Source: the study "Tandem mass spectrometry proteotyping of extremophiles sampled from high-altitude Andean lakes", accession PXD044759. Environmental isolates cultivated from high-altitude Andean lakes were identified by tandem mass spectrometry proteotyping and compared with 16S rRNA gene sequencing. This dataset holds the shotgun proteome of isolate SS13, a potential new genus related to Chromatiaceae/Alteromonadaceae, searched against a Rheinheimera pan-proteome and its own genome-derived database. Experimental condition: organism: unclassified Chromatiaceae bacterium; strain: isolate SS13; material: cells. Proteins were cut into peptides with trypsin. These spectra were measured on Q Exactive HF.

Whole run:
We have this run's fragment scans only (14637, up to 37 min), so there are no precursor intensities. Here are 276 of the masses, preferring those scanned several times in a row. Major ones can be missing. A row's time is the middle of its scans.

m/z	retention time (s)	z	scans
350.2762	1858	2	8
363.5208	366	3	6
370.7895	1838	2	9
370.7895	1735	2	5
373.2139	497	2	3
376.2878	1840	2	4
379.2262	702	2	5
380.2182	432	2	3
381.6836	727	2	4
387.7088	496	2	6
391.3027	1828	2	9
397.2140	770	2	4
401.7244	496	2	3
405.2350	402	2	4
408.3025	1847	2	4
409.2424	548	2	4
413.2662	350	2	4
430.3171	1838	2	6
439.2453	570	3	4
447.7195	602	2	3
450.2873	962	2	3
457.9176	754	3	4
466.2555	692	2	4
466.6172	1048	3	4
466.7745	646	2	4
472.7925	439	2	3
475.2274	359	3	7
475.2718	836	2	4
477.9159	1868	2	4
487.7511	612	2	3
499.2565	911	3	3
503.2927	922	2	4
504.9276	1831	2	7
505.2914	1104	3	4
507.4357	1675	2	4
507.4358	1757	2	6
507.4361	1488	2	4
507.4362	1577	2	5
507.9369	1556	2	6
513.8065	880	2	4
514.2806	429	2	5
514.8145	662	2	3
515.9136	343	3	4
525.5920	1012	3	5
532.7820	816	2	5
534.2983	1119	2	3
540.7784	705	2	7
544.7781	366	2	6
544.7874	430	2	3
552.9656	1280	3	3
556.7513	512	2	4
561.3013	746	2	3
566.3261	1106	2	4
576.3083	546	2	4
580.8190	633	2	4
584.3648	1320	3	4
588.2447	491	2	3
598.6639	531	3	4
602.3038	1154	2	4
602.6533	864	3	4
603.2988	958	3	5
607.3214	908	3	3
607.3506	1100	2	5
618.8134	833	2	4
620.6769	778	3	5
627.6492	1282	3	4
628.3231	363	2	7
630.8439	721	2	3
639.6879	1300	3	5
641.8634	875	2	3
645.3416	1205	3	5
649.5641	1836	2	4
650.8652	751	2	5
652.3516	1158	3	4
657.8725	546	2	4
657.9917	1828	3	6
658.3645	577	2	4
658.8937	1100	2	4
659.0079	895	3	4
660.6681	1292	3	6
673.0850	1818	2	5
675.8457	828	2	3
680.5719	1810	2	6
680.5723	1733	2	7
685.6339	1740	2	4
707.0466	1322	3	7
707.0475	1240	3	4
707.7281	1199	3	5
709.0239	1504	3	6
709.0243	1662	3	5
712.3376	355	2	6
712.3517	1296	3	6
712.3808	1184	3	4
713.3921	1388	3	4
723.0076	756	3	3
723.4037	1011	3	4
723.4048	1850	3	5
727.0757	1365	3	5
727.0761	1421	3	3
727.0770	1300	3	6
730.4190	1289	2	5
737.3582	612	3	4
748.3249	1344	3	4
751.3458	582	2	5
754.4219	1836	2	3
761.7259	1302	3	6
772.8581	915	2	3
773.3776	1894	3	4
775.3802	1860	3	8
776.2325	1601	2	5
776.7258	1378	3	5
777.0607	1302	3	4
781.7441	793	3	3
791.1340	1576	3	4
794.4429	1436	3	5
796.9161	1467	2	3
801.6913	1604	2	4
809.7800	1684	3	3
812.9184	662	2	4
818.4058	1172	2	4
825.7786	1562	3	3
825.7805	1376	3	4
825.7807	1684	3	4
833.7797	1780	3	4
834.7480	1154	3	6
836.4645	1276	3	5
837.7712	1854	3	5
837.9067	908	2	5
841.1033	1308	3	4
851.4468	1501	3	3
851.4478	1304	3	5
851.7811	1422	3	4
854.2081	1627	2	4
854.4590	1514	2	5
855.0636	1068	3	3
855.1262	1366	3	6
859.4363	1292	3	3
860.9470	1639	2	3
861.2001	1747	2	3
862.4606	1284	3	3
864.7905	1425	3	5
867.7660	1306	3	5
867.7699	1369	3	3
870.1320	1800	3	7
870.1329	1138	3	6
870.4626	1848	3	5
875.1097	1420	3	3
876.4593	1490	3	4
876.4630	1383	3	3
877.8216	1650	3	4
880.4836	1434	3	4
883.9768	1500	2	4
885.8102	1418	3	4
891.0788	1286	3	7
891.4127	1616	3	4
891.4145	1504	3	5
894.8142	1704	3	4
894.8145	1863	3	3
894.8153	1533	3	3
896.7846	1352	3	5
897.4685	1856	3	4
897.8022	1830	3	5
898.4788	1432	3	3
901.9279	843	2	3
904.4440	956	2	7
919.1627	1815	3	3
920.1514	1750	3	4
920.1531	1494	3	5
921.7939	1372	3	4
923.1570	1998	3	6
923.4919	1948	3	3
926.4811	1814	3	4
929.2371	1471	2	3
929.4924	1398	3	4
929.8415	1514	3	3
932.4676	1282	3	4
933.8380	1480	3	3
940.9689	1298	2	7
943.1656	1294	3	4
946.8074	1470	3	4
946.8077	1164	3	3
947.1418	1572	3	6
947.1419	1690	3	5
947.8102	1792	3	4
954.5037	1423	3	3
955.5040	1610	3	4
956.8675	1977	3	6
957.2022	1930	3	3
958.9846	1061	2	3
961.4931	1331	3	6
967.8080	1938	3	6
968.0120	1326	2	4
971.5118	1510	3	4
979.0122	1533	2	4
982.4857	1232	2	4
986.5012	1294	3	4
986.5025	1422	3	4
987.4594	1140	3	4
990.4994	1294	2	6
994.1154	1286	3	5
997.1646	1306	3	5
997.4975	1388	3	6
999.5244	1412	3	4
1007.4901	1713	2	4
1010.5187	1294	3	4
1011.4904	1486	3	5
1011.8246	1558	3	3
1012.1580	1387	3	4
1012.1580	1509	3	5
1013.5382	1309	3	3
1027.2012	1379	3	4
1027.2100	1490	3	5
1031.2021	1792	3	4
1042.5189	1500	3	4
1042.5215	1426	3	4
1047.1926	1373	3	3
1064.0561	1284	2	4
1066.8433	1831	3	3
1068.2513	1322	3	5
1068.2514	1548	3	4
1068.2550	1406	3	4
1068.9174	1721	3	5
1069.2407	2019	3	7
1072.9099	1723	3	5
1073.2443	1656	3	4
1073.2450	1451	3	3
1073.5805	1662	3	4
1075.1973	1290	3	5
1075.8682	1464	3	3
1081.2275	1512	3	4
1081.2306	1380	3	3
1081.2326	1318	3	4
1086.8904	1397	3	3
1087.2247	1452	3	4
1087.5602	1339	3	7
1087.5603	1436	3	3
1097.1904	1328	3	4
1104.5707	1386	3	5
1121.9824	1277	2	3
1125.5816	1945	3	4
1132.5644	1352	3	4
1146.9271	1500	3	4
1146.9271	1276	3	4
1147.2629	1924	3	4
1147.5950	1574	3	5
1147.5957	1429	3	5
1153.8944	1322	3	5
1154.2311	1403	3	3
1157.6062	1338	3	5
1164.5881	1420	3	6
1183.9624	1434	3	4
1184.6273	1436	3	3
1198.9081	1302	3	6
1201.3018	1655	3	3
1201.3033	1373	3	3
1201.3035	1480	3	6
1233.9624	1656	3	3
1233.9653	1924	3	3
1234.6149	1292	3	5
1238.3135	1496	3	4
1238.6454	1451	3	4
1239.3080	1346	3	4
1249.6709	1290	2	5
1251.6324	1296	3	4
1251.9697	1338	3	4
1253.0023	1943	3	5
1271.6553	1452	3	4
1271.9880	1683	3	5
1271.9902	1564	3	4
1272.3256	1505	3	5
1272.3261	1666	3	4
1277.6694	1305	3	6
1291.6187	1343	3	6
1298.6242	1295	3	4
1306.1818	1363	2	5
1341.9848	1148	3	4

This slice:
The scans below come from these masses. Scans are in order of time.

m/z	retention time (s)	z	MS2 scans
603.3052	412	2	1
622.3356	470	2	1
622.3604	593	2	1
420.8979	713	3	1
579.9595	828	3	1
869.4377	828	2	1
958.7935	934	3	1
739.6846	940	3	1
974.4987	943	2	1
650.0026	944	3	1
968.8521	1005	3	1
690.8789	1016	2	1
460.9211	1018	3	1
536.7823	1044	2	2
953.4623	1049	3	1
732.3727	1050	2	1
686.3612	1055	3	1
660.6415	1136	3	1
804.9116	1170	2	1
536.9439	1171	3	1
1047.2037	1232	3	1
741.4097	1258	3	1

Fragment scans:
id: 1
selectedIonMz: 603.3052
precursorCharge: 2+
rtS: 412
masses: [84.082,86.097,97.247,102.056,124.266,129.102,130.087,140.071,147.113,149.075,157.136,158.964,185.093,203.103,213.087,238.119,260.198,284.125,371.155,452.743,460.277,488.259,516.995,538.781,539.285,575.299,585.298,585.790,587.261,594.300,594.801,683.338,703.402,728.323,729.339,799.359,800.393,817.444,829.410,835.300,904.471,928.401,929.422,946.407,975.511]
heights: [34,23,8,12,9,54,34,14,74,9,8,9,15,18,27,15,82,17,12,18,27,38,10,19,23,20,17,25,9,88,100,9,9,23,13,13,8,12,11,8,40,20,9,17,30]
What it could be:
1) ETASNKDAELK, probability 99%
What each peak is: 147.113 = y1+, 260.198 = y2+, 460.277 = y4+, 575.299 = y5+, 703.402 = y6+, 817.444 = y7+, 904.471 = y8+, 452.743 = y8++, 975.511 = y9+, 488.259 = y9++, 538.781 = y10++, 946.407 = b9+, 129.102 = y1-H2O+, 130.087 = y1-NH3+, 213.087 = b2-H2O+, 284.125 = b3-H2O+, 371.155 = b4-H2O+, 728.323 = b7-H2O+, 799.359 = b8-H2O+, 928.401 = b9-H2O+, 102.056 = a1+, 203.103 = a2+, 594.300 = precursor-H2O++, 594.801 = precursor-NH3++, 84.082 = imm. K-NH3, 86.097 = imm. L/I, 539.285 = y10++ isotope

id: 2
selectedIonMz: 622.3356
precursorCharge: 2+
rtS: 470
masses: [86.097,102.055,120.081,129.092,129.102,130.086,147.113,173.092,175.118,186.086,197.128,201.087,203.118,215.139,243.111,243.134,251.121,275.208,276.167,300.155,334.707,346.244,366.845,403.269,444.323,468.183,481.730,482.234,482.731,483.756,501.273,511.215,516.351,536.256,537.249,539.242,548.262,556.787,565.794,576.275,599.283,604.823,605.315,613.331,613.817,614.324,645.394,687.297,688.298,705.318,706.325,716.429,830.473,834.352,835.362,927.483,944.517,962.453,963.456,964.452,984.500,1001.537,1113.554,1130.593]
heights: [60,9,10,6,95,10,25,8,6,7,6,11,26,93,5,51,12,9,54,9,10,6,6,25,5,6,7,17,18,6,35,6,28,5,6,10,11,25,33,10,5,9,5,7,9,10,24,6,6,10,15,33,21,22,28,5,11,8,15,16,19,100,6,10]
What it could be:
1) LEGNNAELGAKK, probability 99%
What each peak is: 147.113 = y1+, 275.208 = y2+, 346.244 = y3+, 403.269 = y4+, 516.351 = y5+, 645.394 = y6+, 716.429 = y7+, 830.473 = y8+, 944.517 = y9+, 1001.537 = y10+, 501.273 = y10++, 565.794 = y11++, 243.134 = b2+, 300.155 = b3+, 599.283 = b6+, 129.102 = y1-H2O+, 130.086 = y1-NH3+, 927.483 = y9-NH3+, 1113.554 = y11-NH3+, 556.787 = y11-H2O++, 511.215 = b5-NH3+, 215.139 = a2+, 613.331 = precursor-H2O++, 613.817 = precursor-NH3++, 173.092 = internal AE-CO, 186.086 = internal NA, 201.087 = internal AE, 86.097 = imm. L/I, 102.055 = imm. E, 614.324 = precursor-NH3++ isotope

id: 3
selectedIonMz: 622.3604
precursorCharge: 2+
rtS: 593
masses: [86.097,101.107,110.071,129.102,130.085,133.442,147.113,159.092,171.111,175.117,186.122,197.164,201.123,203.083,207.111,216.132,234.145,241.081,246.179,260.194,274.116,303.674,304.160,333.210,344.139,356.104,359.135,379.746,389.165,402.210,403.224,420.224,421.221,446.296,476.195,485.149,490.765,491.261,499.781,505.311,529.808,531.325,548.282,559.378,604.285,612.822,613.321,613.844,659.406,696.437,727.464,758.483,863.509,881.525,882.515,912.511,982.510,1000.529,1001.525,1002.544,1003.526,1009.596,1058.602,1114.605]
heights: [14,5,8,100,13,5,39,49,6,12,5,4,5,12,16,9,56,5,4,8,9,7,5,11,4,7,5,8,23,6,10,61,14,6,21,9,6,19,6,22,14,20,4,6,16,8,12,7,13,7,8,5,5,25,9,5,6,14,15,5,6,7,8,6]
What it could be:
1) SFKGQHILSVK, probability 99%
What each peak is: 147.113 = y1+, 246.179 = y2+, 333.210 = y3+, 446.296 = y4+, 559.378 = y5+, 696.437 = y6+, 881.525 = y8+, 1009.596 = y9+, 505.311 = y9++, 420.224 = b4+, 548.282 = b5+, 499.781 = b9++, 129.102 = y1-H2O+, 130.085 = y1-NH3+, 863.509 = y8-H2O+, 402.210 = b4-H2O+, 490.765 = b9-H2O++, 491.261 = b9-NH3++, 207.111 = a2+, 613.844 = precursor-NH3++, 86.097 = imm. L/I, 101.107 = imm. K, 110.071 = imm. H

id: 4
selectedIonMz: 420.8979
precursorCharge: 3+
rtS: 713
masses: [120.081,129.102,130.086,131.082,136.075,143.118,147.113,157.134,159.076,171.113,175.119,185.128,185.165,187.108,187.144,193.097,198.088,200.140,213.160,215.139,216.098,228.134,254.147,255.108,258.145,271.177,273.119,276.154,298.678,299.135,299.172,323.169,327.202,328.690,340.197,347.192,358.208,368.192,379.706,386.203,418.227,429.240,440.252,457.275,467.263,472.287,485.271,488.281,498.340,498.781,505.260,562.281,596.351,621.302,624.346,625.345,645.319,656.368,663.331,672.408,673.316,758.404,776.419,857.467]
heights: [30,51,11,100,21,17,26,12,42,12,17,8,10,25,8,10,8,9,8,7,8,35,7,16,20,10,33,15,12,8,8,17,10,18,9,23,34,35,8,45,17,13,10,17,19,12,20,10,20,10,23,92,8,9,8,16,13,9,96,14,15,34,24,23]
What it could be:
1) SAGGIVLTGASAEK, probability 45%
2) SAGGIVLTGSAAEK, probability 45%
More than one sequence is compatible with the scan.
What each peak is (top candidate): 147.113 = y1+, 276.154 = y2+, 347.192 = y3+, 505.260 = y5+, 562.281 = y6+, 663.331 = y7+, 776.419 = y8+, 159.076 = b2+, 216.098 = b3+, 273.119 = b4+, 386.203 = b5+, 485.271 = b6+, 129.102 = y1-H2O+, 130.086 = y1-NH3+, 258.145 = y2-H2O+, 645.319 = y7-H2O+, 758.404 = y8-H2O+, 379.706 = y8-H2O++, 857.467 = y9-H2O+, 429.240 = y9-H2O++, 198.088 = b3-H2O+, 255.108 = b4-H2O+, 368.192 = b5-H2O+, 467.263 = b6-H2O+, 131.082 = a2+, 358.208 = a5+, 457.275 = a6+, 143.118 = internal GI-CO, 171.113 = internal GI, 185.165 = internal IV-CO, 187.144 = internal LT-CO, 213.160 = internal IV, 215.139 = internal LT, 228.134 = internal GGI, 299.172 = internal AGGI, 327.202 = internal GGIV

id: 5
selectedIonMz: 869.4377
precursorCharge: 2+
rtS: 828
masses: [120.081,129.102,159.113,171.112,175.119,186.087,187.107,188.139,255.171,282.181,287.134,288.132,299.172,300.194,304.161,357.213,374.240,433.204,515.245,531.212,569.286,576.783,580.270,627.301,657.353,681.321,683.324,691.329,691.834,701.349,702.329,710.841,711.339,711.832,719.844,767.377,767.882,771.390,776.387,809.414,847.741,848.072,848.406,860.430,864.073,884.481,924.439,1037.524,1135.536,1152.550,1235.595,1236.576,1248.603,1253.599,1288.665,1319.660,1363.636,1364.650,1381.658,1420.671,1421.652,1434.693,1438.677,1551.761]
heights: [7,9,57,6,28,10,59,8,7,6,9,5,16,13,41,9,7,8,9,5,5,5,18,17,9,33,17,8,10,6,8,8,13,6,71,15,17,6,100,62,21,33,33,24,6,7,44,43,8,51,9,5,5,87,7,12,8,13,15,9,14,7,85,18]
What it could be:
1) SVIGQTDLDKTFEER, probability 99%
What each peak is: 175.119 = y1+, 304.161 = y2+, 433.204 = y3+, 580.270 = y4+, 681.321 = y5+, 809.414 = y6+, 924.439 = y7+, 1037.524 = y8+, 1152.550 = y9+, 576.783 = y9++, 1253.599 = y10+, 627.301 = y10++, 1381.658 = y11+, 691.329 = y11++, 1438.677 = y12+, 719.844 = y12++, 1551.761 = y13+, 776.387 = y13++, 187.107 = b2+, 300.194 = b3+, 357.213 = b4+, 701.349 = b7+, 287.134 = y2-NH3+, 1135.536 = y9-NH3+, 1235.595 = y10-H2O+, 1236.576 = y10-NH3+, 1363.636 = y11-H2O+, 1420.671 = y12-H2O+, 1421.652 = y12-NH3+, 710.841 = y12-H2O++, 767.377 = y13-H2O++, 282.181 = b3-H2O+, 159.113 = a2+, 860.430 = precursor-H2O++, 171.112 = internal IG, 186.087 = internal GQ, 299.172 = internal IGQ, 120.081 = imm. F, 691.834 = y11++ isotope, 711.339 = y12-H2O++ isotope, 767.882 = y13-H2O++ isotope, 1364.650 = y11-H2O+ isotope

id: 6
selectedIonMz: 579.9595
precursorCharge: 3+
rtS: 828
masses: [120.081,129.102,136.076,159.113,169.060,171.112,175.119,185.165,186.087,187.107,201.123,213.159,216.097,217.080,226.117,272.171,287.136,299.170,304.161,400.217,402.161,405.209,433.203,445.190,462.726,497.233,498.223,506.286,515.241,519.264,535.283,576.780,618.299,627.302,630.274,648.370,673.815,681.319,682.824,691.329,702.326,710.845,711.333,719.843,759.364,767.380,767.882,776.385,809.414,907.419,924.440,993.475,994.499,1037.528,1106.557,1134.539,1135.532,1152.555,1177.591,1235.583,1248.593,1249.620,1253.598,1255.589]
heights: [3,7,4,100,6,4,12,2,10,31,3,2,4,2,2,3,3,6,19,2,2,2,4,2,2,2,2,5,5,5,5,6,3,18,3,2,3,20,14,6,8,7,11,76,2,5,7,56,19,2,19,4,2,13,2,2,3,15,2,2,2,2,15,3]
The same neutral mass as scan 5, in a different charge state and at about the same time. The peaks in common include scan 5's y8+, y9+, y9++, y10+, y10++, y11++, y12++ and y13++.
What it could be:
1) SVIGQTDLDKTFEER, probability 99%
What each peak is: 175.119 = y1+, 304.161 = y2+, 433.203 = y3+, 681.319 = y5+, 809.414 = y6+, 405.209 = y6++, 924.440 = y7+, 462.726 = y7++, 1037.528 = y8+, 519.264 = y8++, 1152.555 = y9+, 576.780 = y9++, 1253.598 = y10+, 627.302 = y10++, 691.329 = y11++, 719.843 = y12++, 776.385 = y13++, 187.107 = b2+, 287.136 = y2-NH3+, 907.419 = y7-NH3+, 1134.539 = y9-H2O+, 1135.532 = y9-NH3+, 1235.583 = y10-H2O+, 618.299 = y10-H2O++, 682.824 = y11-NH3++, 710.845 = y12-H2O++, 711.333 = y12-NH3++, 767.380 = y13-H2O++, 159.113 = a2+, 171.112 = internal IG, 185.165 = internal VI-CO, 186.087 = internal GQ, 213.159 = internal VI, 217.080 = internal TD, 299.170 = internal IGQ, 400.217 = internal IGQT, 402.161 = internal GQTD, 445.190 = internal TDLD, 120.081 = imm. F, 767.882 = y13-H2O++ isotope

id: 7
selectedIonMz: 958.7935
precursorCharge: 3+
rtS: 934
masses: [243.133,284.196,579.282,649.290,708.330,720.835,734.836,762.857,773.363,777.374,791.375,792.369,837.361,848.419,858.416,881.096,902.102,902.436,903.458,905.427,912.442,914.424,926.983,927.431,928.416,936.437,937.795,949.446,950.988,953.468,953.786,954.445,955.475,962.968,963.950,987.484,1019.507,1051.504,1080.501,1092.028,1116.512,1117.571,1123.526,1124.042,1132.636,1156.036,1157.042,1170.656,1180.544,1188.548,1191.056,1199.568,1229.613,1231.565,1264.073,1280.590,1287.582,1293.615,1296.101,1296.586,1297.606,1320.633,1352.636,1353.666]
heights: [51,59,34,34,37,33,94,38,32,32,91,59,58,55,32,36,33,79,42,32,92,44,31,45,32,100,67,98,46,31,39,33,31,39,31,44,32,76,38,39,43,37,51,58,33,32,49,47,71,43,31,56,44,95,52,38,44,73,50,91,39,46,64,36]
What it could be:
1) AVIESESSHERDQLLETLEEGM(ox)EVK, probability 99%
What each peak is: 579.282 = y5+, 708.330 = y6+, 837.361 = y7+, 1051.504 = y9+, 1180.544 = y10+, 1293.615 = y11+, 903.458 = y15++, 1123.526 = y19++, 1231.565 = y21++, 1296.101 = y22++, 1352.636 = y23++, 284.196 = b3+, 734.836 = b13++, 791.375 = b14++, 912.442 = b16++, 962.968 = b17++, 1019.507 = b18++, 773.363 = y7-CH4SO+, 1199.568 = y21-CH4SO++, 1287.582 = y22-NH3++, 1320.633 = y23-CH4SO++, 954.445 = b17-NH3++

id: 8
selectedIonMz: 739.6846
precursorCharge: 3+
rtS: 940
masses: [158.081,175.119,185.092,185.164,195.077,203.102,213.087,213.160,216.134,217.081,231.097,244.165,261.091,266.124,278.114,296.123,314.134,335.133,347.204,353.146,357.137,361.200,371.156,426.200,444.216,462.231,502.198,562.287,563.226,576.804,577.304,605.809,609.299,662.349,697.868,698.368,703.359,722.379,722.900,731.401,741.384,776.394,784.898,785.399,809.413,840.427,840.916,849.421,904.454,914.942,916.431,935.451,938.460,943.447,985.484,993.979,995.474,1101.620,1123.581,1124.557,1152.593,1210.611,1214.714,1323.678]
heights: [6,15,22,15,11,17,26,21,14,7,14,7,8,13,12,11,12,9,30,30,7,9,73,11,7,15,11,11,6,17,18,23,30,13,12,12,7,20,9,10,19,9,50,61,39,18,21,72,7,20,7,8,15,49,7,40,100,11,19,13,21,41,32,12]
What it could be:
1) ETTGMESSALSKGESLFDTAR, probability 99%
What each peak is: 175.119 = y1+, 347.204 = y3+, 462.231 = y4+, 609.299 = y5+, 722.379 = y6+, 809.413 = y7+, 938.460 = y8+, 995.474 = y9+, 1123.581 = y10+, 562.287 = y10++, 1210.611 = y11+, 605.809 = y11++, 1323.678 = y12+, 662.349 = y12++, 697.868 = y13++, 741.384 = y14++, 784.898 = y15++, 849.421 = y16++, 914.942 = y17++, 943.447 = y18++, 993.979 = y19++, 231.097 = b2+, 444.216 = y4-H2O+, 776.394 = y15-NH3++, 840.427 = y16-H2O++, 840.916 = y16-NH3++, 213.087 = b2-H2O+, 314.134 = b3-H2O+, 371.156 = b4-H2O+, 502.198 = b5-H2O+, 203.102 = a2+, 216.134 = internal SK, 217.081 = internal ES, 261.091 = internal ME, 698.368 = y13++ isotope, 785.399 = y15++ isotope

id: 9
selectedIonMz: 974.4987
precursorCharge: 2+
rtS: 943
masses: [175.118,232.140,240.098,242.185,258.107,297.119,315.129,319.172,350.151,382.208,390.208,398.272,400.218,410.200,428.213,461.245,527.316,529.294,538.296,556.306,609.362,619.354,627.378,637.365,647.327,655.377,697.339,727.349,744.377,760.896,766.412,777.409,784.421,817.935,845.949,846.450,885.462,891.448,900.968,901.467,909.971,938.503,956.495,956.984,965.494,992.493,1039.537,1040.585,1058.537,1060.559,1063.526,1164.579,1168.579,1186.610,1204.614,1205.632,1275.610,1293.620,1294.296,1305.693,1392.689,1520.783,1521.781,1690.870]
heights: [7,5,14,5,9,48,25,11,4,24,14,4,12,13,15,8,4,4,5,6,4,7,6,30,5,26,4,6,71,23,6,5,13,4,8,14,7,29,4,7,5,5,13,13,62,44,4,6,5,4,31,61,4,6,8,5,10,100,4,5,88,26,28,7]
What it could be:
1) EQGLKVETATFPWAASGR, probability 99%
What each peak is: 175.118 = y1+, 232.140 = y2+, 319.172 = y3+, 390.208 = y4+, 461.245 = y5+, 647.327 = y6+, 744.377 = y7+, 891.448 = y8+, 992.493 = y9+, 1063.526 = y10+, 1164.579 = y11+, 1293.620 = y12+, 1392.689 = y13+, 1520.783 = y14+, 760.896 = y14++, 845.949 = y16++, 909.971 = y17++, 258.107 = b2+, 315.129 = b3+, 428.213 = b4+, 556.306 = b5+, 655.377 = b6+, 784.421 = b7+, 885.462 = b8+, 956.495 = b9+, 1204.614 = b11+, 727.349 = y7-NH3+, 1275.610 = y12-H2O+, 900.968 = y17-H2O++, 901.467 = y17-NH3++, 240.098 = b2-H2O+, 297.119 = b3-H2O+, 410.200 = b4-H2O+, 538.296 = b5-H2O+, 637.365 = b6-H2O+, 766.412 = b7-H2O+, 1039.537 = b10-H2O+, 1186.610 = b11-H2O+, 400.218 = a4+, 627.378 = a6+, 965.494 = precursor-H2O++, 242.185 = internal LK, 398.272 = internal GLKV, 846.450 = y16++ isotope, 1521.781 = y14+ isotope

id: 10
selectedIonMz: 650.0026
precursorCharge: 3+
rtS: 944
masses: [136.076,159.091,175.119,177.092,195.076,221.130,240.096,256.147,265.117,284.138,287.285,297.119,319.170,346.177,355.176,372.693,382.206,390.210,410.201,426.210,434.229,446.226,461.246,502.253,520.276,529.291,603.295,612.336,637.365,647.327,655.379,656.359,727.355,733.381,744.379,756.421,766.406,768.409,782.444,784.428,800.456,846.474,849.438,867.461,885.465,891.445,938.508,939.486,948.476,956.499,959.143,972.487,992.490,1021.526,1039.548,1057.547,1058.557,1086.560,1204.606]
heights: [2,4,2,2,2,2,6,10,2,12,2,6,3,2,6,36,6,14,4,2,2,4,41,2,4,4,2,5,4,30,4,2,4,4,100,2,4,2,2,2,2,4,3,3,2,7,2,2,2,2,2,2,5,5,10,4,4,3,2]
The same neutral mass as scan 9, at another charge and at about the same time. Recurring here: scan 9's y1+, y3+, y4+, y5+, y6+, y7+, y8+ and y9+.
What it could be:
1) EQGLKVETATFPWAASGR, probability 99%
What each peak is: 175.119 = y1+, 319.170 = y3+, 390.210 = y4+, 461.246 = y5+, 647.327 = y6+, 744.379 = y7+, 372.693 = y7++, 891.445 = y8+, 446.226 = y8++, 992.490 = y9+, 655.379 = b6+, 784.428 = b7+, 885.465 = b8+, 956.499 = b9+, 1057.547 = b10+, 1204.606 = b11+, 727.355 = y7-NH3+, 240.096 = b2-H2O+, 297.119 = b3-H2O+, 410.201 = b4-H2O+, 637.365 = b6-H2O+, 766.406 = b7-H2O+, 867.461 = b8-H2O+, 434.229 = b8-H2O++, 938.508 = b9-H2O+, 939.486 = b9-NH3+, 1039.548 = b10-H2O+, 520.276 = b10-H2O++, 756.421 = a7+, 284.138 = internal PW, 346.177 = internal TFP, 355.176 = internal PWA, 426.210 = internal PWAA, 159.091 = imm. W, 1058.557 = b10+ isotope

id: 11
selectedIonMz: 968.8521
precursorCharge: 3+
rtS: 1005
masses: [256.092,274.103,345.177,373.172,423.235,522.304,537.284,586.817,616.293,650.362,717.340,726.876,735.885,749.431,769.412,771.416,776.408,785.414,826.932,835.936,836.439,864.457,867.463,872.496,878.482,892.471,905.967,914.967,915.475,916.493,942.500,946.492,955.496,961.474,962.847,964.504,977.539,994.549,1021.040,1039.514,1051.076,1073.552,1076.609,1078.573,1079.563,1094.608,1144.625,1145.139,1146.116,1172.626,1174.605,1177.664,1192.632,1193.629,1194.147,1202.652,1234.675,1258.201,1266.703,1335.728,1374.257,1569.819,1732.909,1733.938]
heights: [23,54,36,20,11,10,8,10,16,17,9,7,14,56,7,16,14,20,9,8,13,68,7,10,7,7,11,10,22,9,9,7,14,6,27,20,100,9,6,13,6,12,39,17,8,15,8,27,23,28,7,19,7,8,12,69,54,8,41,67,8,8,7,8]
What it could be:
1) ASDVKDTSLRVPNSVTGTVIDVQVFTR, probability 99%
What each peak is: 423.235 = y3+, 522.304 = y4+, 650.362 = y5+, 749.431 = y6+, 864.457 = y7+, 977.539 = y8+, 1076.609 = y9+, 1177.664 = y10+, 1234.675 = y11+, 1335.728 = y12+, 1732.909 = y16+, 916.493 = y17++, 994.549 = y18++, 1094.608 = y20++, 1145.139 = y21++, 1202.652 = y22++, 1266.703 = y23++, 274.103 = b3+, 373.172 = b4+, 616.293 = b6+, 717.340 = b7+, 1073.552 = b10+, 537.284 = b10++, 1172.626 = b11+, 586.817 = b11++, 735.885 = b14++, 1569.819 = b15+, 785.414 = b15++, 835.936 = b16++, 914.967 = b18++, 964.504 = b19++, 1021.040 = b20++, 1078.573 = b21++, 1193.629 = y22-H2O++, 256.092 = b3-H2O+, 726.876 = b14-H2O++, 776.408 = b15-H2O++, 826.932 = b16-H2O++, 905.967 = b18-H2O++, 955.496 = b19-H2O++, 345.177 = a4+, 1144.625 = a11+, 962.847 = precursor-H2O+++, 836.439 = b16++ isotope, 915.475 = b18++ isotope

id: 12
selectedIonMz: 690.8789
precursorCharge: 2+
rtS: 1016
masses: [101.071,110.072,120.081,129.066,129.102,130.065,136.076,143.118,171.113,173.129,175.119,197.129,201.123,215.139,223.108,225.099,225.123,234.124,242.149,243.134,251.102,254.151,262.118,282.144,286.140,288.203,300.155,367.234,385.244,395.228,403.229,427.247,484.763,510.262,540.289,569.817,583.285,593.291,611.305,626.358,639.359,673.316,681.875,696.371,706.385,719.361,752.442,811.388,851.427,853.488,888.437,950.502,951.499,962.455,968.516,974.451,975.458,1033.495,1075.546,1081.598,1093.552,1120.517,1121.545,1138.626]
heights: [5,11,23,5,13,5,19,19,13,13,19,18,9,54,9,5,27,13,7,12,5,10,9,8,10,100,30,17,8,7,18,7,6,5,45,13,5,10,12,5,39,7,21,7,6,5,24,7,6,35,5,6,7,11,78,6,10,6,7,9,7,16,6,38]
What it could be:
1) ELGIDTLVHDIR, probability 99%
What each peak is: 175.119 = y1+, 288.203 = y2+, 403.229 = y3+, 540.289 = y4+, 639.359 = y5+, 752.442 = y6+, 853.488 = y7+, 427.247 = y7++, 968.516 = y8+, 484.763 = y8++, 1081.598 = y9+, 1138.626 = y10+, 569.817 = y10++, 626.358 = y11++, 243.134 = b2+, 300.155 = b3+, 1093.552 = b10+, 950.502 = y8-H2O+, 951.499 = y8-NH3+, 225.123 = b2-H2O+, 282.144 = b3-H2O+, 395.228 = b4-H2O+, 611.305 = b6-H2O+, 1075.546 = b10-H2O+, 215.139 = a2+, 681.875 = precursor-H2O++, 143.118 = internal LG-CO, 171.113 = internal LG, 286.140 = internal GID, 110.072 = imm. H

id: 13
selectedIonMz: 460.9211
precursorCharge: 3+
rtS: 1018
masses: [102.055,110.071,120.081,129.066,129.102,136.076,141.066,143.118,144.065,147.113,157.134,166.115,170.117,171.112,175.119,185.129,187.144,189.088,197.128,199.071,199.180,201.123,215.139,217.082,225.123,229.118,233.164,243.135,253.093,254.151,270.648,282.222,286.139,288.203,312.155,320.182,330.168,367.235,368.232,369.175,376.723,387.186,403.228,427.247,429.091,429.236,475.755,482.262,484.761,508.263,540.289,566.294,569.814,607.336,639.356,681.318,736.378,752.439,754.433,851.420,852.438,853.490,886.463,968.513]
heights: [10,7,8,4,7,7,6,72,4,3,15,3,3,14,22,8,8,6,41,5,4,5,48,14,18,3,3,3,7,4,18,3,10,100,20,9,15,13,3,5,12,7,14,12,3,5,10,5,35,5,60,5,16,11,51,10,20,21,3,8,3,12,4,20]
The same neutral mass as scan 12, in a different charge state and at about the same time. The peaks in common include that scan's y4+, y5+, y6+, y7+, y7++, y8+, y8++ and y10++.
What it could be:
1) ELGIDTLVHDIR, probability 99%
What each peak is: 175.119 = y1+, 288.203 = y2+, 403.228 = y3+, 540.289 = y4+, 270.648 = y4++, 639.356 = y5+, 320.182 = y5++, 752.439 = y6+, 376.723 = y6++, 853.490 = y7+, 427.247 = y7++, 968.513 = y8+, 484.761 = y8++, 569.814 = y10++, 243.135 = b2+, 475.755 = y8-H2O++, 225.123 = b2-H2O+, 102.055 = a1+, 215.139 = a2+, 143.118 = internal LG-CO, 171.112 = internal LG, 189.088 = internal DT-CO, 199.071 = internal DT-H2O, 201.123 = internal ID-CO, 217.082 = internal DT, 229.118 = internal ID, 253.093 = internal HD, 286.139 = internal GID, 312.155 = internal IDT-H2O, 330.168 = internal IDT, 387.186 = internal GIDT, 429.236 = internal DTLV, 110.071 = imm. H

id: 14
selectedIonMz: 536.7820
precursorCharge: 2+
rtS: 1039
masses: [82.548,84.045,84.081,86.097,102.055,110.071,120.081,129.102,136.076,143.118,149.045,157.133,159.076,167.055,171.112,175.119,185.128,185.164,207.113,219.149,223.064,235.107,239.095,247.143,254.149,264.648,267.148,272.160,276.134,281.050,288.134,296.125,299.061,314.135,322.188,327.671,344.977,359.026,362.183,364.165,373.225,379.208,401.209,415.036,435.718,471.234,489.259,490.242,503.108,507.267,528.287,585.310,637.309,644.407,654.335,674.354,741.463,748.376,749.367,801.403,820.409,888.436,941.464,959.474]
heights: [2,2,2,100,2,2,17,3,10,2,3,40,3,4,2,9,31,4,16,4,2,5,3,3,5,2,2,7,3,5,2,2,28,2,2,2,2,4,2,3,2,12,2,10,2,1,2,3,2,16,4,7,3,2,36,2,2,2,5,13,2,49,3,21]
What it could be:
1) IASFFQGFR, probability 99%
What each peak is: 175.119 = y1+, 322.188 = y2+, 379.208 = y3+, 507.267 = y4+, 654.335 = y5+, 327.671 = y5++, 801.403 = y6+, 401.209 = y6++, 888.436 = y7+, 959.474 = y8+, 185.128 = b2+, 272.160 = b3+, 362.183 = y3-NH3+, 489.259 = y4-H2O+, 490.242 = y4-NH3+, 637.309 = y5-NH3+, 435.718 = y7-H2O++, 941.464 = y8-H2O+, 471.234 = y8-H2O++, 254.149 = b3-H2O+, 157.133 = a2+, 159.076 = internal AS, 207.113 = internal SF-CO, 235.107 = internal SF, 276.134 = internal FQ, 84.045 = imm. Q-NH3, 86.097 = imm. L/I, 120.081 = imm. F

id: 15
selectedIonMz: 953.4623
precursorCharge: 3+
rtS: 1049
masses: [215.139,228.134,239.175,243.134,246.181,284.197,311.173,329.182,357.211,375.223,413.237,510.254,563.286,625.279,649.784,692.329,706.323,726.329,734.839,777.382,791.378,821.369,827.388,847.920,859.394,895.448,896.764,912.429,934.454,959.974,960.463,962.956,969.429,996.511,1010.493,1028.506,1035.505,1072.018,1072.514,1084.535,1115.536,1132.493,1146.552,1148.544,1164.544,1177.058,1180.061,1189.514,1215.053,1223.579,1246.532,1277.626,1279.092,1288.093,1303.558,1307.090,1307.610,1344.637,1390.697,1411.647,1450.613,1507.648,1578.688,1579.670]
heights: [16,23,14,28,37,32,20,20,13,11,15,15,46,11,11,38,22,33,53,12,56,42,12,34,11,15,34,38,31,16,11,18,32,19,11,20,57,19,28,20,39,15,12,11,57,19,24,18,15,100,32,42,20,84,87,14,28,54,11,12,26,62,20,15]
Compared with scan 7, the neutral mass is about 15.99 Da lighter. The peaks in common include scan 7's b3+, b13++, b14++ and b17++. Shifted by that mass: scan 7's y5+ to 563.286, y6+ to 692.329, y7+ to 821.369, y9+ to 1035.505, y10+ to 1164.544.
What it could be:
1) AVIESESSHERDQLLETLEEGMEVK, probability 99%
What each peak is: 246.181 = y2+, 375.223 = y3+, 563.286 = y5+, 692.329 = y6+, 821.369 = y7+, 934.454 = y8+, 1035.505 = y9+, 1164.544 = y10+, 1277.626 = y11+, 895.448 = y15++, 959.974 = y16++, 1028.506 = y17++, 1072.018 = y18++, 1115.536 = y19++, 1180.061 = y20++, 1223.579 = y21++, 1288.093 = y22++, 1344.637 = y23++, 896.764 = y23+++, 284.197 = b3+, 413.237 = b4+, 734.839 = b13++, 791.378 = b14++, 847.920 = b15++, 962.956 = b17++, 1148.544 = b20++, 1177.058 = b21++, 1307.090 = b23++, 357.211 = y3-H2O+, 1215.053 = y21-NH3++, 1279.092 = y22-H2O++, 726.329 = b13-NH3++, 1010.493 = b18-H2O++, 215.139 = internal TL, 243.134 = internal IE, 1072.514 = y18++ isotope

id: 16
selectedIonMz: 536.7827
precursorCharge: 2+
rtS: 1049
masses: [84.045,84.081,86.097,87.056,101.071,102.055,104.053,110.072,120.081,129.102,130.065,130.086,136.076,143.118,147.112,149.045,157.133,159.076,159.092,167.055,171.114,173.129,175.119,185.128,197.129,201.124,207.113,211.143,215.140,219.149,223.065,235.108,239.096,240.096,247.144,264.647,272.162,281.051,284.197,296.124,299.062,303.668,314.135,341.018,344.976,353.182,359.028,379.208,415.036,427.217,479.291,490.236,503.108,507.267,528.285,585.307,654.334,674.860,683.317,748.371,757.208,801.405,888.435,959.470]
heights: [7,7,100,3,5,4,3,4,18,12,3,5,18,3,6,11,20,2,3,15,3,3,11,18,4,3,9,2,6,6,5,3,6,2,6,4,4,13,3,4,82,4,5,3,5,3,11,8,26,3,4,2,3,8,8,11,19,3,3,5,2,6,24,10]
The same precursor as scan 14 and at about the same time. Shared peaks include scan 14's b3+, y1+, y3+, y4+, y5+, y6+, y7+ and y8+.
What it could be:
1) IASFFQGFR, probability 99%
What each peak is: 175.119 = y1+, 379.208 = y3+, 507.267 = y4+, 654.334 = y5+, 801.405 = y6+, 888.435 = y7+, 959.470 = y8+, 185.128 = b2+, 272.162 = b3+, 490.236 = y4-NH3+, 157.133 = a2+, 159.076 = internal AS, 207.113 = internal SF-CO, 235.108 = internal SF, 84.045 = imm. Q-NH3, 86.097 = imm. L/I, 101.071 = imm. Q, 120.081 = imm. F

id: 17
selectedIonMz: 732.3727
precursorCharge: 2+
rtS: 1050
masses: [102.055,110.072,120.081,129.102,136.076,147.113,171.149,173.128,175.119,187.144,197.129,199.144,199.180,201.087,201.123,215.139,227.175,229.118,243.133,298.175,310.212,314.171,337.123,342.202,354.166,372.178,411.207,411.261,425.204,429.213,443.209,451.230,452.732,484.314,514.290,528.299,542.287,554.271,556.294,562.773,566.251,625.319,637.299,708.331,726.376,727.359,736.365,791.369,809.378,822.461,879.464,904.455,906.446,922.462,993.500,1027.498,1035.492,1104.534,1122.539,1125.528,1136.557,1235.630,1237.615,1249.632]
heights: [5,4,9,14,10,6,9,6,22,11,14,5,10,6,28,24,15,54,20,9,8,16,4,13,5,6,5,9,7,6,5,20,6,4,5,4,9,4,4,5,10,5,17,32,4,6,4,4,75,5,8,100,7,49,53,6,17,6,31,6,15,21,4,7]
What it could be:
1) VELEALTAADFER, probability 99%
What each peak is: 175.119 = y1+, 451.230 = y3+, 566.251 = y4+, 637.299 = y5+, 708.331 = y6+, 809.378 = y7+, 922.462 = y8+, 993.500 = y9+, 1122.539 = y10+, 1235.630 = y11+, 229.118 = b2+, 342.202 = b3+, 542.287 = b5+, 791.369 = y7-H2O+, 904.455 = y8-H2O+, 452.732 = y8-H2O++, 1104.534 = y10-H2O+, 201.123 = a2+, 514.290 = a5+, 187.144 = internal LT-CO, 197.129 = internal LT-H2O, 201.087 = internal EA, 215.139 = internal LT, 243.133 = internal EL, 314.171 = internal LEA, 354.166 = internal ELE-H2O, 372.178 = internal ELE, 102.055 = imm. E, 120.081 = imm. F

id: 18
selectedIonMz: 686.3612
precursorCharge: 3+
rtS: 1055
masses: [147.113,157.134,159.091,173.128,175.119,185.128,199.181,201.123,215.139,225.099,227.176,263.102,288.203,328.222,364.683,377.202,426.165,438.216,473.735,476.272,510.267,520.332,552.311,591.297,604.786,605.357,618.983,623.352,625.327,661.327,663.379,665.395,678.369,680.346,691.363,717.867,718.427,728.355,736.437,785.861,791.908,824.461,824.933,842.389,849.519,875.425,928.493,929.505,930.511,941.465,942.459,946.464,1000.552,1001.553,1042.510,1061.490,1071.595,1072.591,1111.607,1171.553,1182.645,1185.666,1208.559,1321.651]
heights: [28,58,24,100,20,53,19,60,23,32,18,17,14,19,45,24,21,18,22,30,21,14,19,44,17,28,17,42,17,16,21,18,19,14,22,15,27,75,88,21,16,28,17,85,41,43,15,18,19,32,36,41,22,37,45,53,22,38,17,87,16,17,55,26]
What it could be:
1) ALSHTLLIFDAFHDVTEK, probability 99%
What each peak is: 147.113 = y1+, 377.202 = y3+, 476.272 = y4+, 591.297 = y5+, 728.355 = y6+, 364.683 = y6++, 875.425 = y7+, 438.216 = y7++, 946.464 = y8+, 473.735 = y8++, 1061.490 = y9+, 1208.559 = y10+, 604.786 = y10++, 1321.651 = y11+, 661.327 = y11++, 717.867 = y12++, 824.933 = y14++, 185.128 = b2+, 510.267 = b5+, 623.352 = b6+, 736.437 = b7+, 849.519 = b8+, 1111.607 = b10+, 1182.645 = b11+, 718.427 = b7-H2O+, 157.134 = a2+, 173.128 = internal LS-CO, 199.181 = internal LL-CO, 201.123 = internal LS, 215.139 = internal TL, 225.099 = internal SH, 227.176 = internal LL, 263.102 = internal FD, 328.222 = internal TLL

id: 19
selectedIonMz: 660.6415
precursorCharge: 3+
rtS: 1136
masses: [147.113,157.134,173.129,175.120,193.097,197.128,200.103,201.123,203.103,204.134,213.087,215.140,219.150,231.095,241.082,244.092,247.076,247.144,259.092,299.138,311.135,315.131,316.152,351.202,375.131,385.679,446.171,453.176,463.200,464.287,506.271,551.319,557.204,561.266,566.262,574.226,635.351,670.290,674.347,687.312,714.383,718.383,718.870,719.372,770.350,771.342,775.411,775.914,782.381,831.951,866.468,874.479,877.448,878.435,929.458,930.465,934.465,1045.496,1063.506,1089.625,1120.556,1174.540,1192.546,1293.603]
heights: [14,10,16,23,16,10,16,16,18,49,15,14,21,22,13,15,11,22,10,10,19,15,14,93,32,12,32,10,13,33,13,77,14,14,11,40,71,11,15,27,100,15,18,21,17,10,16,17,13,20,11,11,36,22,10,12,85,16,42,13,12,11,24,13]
What it could be:
1) MDQAQLTEEGYYSIFGK, probability 99%
What each peak is: 147.113 = y1+, 204.134 = y2+, 351.202 = y3+, 464.287 = y4+, 551.319 = y5+, 714.383 = y6+, 877.448 = y7+, 934.465 = y8+, 1063.506 = y9+, 1192.546 = y10+, 1293.603 = y11+, 247.076 = b2+, 375.131 = b3+, 446.171 = b4+, 574.226 = b5+, 687.312 = b6+, 1045.496 = y9-H2O+, 1174.540 = y10-H2O+, 557.204 = b5-NH3+, 670.290 = b6-NH3+, 770.350 = b7-H2O+, 771.342 = b7-NH3+, 173.129 = internal SI-CO, 197.128 = internal LT-H2O, 200.103 = internal QA, 201.123 = internal SI, 203.103 = internal TE-CO, 213.087 = internal TE-H2O, 215.140 = internal LT, 231.095 = internal TE, 241.082 = internal EE-H2O, 244.092 = internal DQ, 259.092 = internal EE, 315.131 = internal DQA

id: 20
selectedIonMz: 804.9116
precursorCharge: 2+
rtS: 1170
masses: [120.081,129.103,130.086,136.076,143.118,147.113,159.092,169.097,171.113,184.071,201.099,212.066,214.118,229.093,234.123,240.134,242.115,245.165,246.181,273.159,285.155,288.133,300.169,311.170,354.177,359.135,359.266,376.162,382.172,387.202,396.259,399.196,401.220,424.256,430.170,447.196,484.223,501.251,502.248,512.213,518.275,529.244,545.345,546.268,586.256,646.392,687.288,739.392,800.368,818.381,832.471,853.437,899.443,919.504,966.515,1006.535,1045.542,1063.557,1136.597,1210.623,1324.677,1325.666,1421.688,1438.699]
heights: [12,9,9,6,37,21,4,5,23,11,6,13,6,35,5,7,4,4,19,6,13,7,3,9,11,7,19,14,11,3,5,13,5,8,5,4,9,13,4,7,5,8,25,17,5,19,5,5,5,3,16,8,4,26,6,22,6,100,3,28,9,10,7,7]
What it could be:
1) AVNNFGSSWTWLVK, probability 99%
What each peak is: 147.113 = y1+, 246.181 = y2+, 359.266 = y3+, 545.345 = y4+, 646.392 = y5+, 832.471 = y6+, 919.504 = y7+, 1006.535 = y8+, 1063.557 = y9+, 1210.623 = y10+, 1324.677 = y11+, 1438.699 = y12+, 171.113 = b2+, 285.155 = b3+, 399.196 = b4+, 546.268 = b5+, 129.103 = y1-H2O+, 130.086 = y1-NH3+, 1045.542 = y9-H2O+, 1421.688 = y12-NH3+, 382.172 = b4-NH3+, 529.244 = b5-NH3+, 586.256 = b6-NH3+, 143.118 = a2+, 518.275 = a5+, 201.099 = internal NN-CO, 214.118 = internal VN, 229.093 = internal NN, 288.133 = internal WT, 300.169 = internal WL, 376.162 = internal NNF, 401.220 = internal TWL, 120.081 = imm. F, 159.092 = imm. W

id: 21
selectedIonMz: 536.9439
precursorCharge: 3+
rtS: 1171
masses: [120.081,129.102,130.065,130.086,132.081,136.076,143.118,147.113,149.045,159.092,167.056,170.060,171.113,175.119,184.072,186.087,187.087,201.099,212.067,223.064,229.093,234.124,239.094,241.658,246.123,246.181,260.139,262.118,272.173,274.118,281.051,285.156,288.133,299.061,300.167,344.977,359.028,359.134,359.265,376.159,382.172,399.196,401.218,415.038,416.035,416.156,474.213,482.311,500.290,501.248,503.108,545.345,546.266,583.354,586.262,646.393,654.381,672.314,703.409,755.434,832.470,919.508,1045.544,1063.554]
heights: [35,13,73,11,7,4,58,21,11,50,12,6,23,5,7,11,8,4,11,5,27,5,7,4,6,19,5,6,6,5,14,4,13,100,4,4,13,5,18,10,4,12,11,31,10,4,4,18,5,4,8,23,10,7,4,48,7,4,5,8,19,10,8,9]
The same neutral mass as scan 20, at another charge and at about the same time. Shared peaks include that scan's y1+, y2+, y3+, y4+, y5+, y6+, y7+ and y9+.
What it could be:
1) AVNNFGSSWTWLVK, probability 99%
What each peak is: 147.113 = y1+, 246.181 = y2+, 359.265 = y3+, 545.345 = y4+, 646.393 = y5+, 832.470 = y6+, 919.508 = y7+, 1063.554 = y9+, 171.113 = b2+, 285.156 = b3+, 399.196 = b4+, 546.266 = b5+, 129.102 = y1-H2O+, 130.086 = y1-NH3+, 1045.544 = y9-H2O+, 382.172 = b4-NH3+, 586.262 = b6-NH3+, 672.314 = b7-H2O+, 143.118 = a2+, 201.099 = internal NN-CO, 229.093 = internal NN, 234.124 = internal NF-CO, 246.123 = internal SW-CO, 260.139 = internal WT-CO, 262.118 = internal NF, 274.118 = internal SW, 288.133 = internal WT, 376.159 = internal NNF, 401.218 = internal TWL, 474.213 = internal WTW, 500.290 = internal TWLV, 120.081 = imm. F, 159.092 = imm. W

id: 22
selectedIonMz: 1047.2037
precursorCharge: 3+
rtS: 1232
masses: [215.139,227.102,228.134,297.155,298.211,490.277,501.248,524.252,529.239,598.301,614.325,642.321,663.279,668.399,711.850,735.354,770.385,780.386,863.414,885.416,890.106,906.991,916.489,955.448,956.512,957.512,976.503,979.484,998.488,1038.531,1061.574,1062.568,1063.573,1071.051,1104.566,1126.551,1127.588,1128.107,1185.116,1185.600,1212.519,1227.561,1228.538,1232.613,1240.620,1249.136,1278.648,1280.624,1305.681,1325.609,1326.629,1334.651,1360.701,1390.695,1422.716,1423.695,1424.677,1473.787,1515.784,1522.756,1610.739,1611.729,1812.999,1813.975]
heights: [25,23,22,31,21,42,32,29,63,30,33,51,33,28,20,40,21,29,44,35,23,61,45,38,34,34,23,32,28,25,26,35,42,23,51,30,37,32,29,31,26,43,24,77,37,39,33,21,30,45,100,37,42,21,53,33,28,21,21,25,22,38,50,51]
What it could be:
1) LYDHIQDINDVPELLKQQIQHFFER at M+1, probability 99%
What each peak is: 598.301 = y4+, 735.354 = y5+, 863.414 = y6+, 976.503 = y7+, 1104.566 = y8+, 1232.613 = y9+, 1360.701 = y10+, 1473.787 = y11+, 1812.999 = y14+, 906.991 = y14++, 956.512 = y15++, 1071.051 = y17++, 1127.588 = y18++, 1185.116 = y19++, 1249.136 = y20++, 1305.681 = y21++, 529.239 = b4+, 642.321 = b5+, 770.385 = b6+, 885.416 = b7+, 998.488 = b8+, 1227.561 = b10+, 1326.629 = b11+, 1423.695 = b12+, 1062.568 = y17-NH3++, 1240.620 = y20-NH3++, 1422.716 = y23-H2O++, 501.248 = a4+, 614.325 = a5+, 227.102 = internal PE, 228.134 = internal IN

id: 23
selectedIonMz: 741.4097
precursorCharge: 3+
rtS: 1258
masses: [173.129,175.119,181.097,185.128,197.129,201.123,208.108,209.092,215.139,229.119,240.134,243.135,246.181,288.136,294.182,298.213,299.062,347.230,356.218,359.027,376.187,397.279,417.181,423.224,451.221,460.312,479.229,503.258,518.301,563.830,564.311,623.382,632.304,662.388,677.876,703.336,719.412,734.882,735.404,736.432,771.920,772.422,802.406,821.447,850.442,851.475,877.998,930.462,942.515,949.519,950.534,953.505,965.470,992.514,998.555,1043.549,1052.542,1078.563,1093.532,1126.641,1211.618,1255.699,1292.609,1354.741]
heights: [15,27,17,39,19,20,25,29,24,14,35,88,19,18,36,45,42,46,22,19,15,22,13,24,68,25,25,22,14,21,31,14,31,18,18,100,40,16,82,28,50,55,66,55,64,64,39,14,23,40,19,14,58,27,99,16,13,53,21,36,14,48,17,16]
What it could be:
1) QPLELVGMVEKFDLYITVK, probability 99%
What each peak is: 246.181 = y2+, 347.230 = y3+, 460.312 = y4+, 623.382 = y5+, 851.475 = y7+, 998.555 = y8+, 1126.641 = y9+, 563.830 = y9++, 1255.699 = y10+, 1354.741 = y11+, 677.876 = y11++, 771.920 = y13++, 821.447 = y14++, 877.998 = y15++, 942.515 = y16++, 208.108 = b2-H2O+, 209.092 = b2-NH3+, 451.221 = b4-NH3+, 564.311 = b5-NH3+, 662.388 = b6-H2O+, 719.412 = b7-H2O+, 850.442 = b8-H2O+, 949.519 = b9-H2O+, 1078.563 = b10-H2O+, 734.882 = b13-H2O++, 735.404 = precursor-H2O+++, 173.129 = internal TV-CO, 197.129 = internal IT-H2O, 201.123 = internal TV, 215.139 = internal IT, 229.119 = internal VE, 243.135 = internal LE, 288.136 = internal VGM, 356.218 = internal LEL, 376.187 = internal FDL, 417.181 = internal GMVE, 772.422 = y13++ isotope

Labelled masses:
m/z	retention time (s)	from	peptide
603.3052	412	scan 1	ETASNKDAELK
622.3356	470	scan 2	LEGNNAELGAKK
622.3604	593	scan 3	SFKGQHILSVK
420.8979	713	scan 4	SAGGIVLTGASAEK (only a guess)
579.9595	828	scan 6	SVIGQTDLDKTFEER
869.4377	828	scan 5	SVIGQTDLDKTFEER
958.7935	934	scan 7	AVIESESSHERDQLLETLEEGM(ox)EVK
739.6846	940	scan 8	ETTGMESSALSKGESLFDTAR
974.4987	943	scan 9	EQGLKVETATFPWAASGR
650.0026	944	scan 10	EQGLKVETATFPWAASGR
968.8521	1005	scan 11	ASDVKDTSLRVPNSVTGTVIDVQVFTR
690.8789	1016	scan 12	ELGIDTLVHDIR
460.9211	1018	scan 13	ELGIDTLVHDIR
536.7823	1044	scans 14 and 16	IASFFQGFR
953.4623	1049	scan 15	AVIESESSHERDQLLETLEEGMEVK
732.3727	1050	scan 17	VELEALTAADFER
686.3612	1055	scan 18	ALSHTLLIFDAFHDVTEK
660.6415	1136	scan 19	MDQAQLTEEGYYSIFGK
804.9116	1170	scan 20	AVNNFGSSWTWLVK
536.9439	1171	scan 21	AVNNFGSSWTWLVK
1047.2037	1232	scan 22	LYDHIQDINDVPELLKQQIQHFFER at M+1
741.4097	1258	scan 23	QPLELVGMVEKFDLYITVK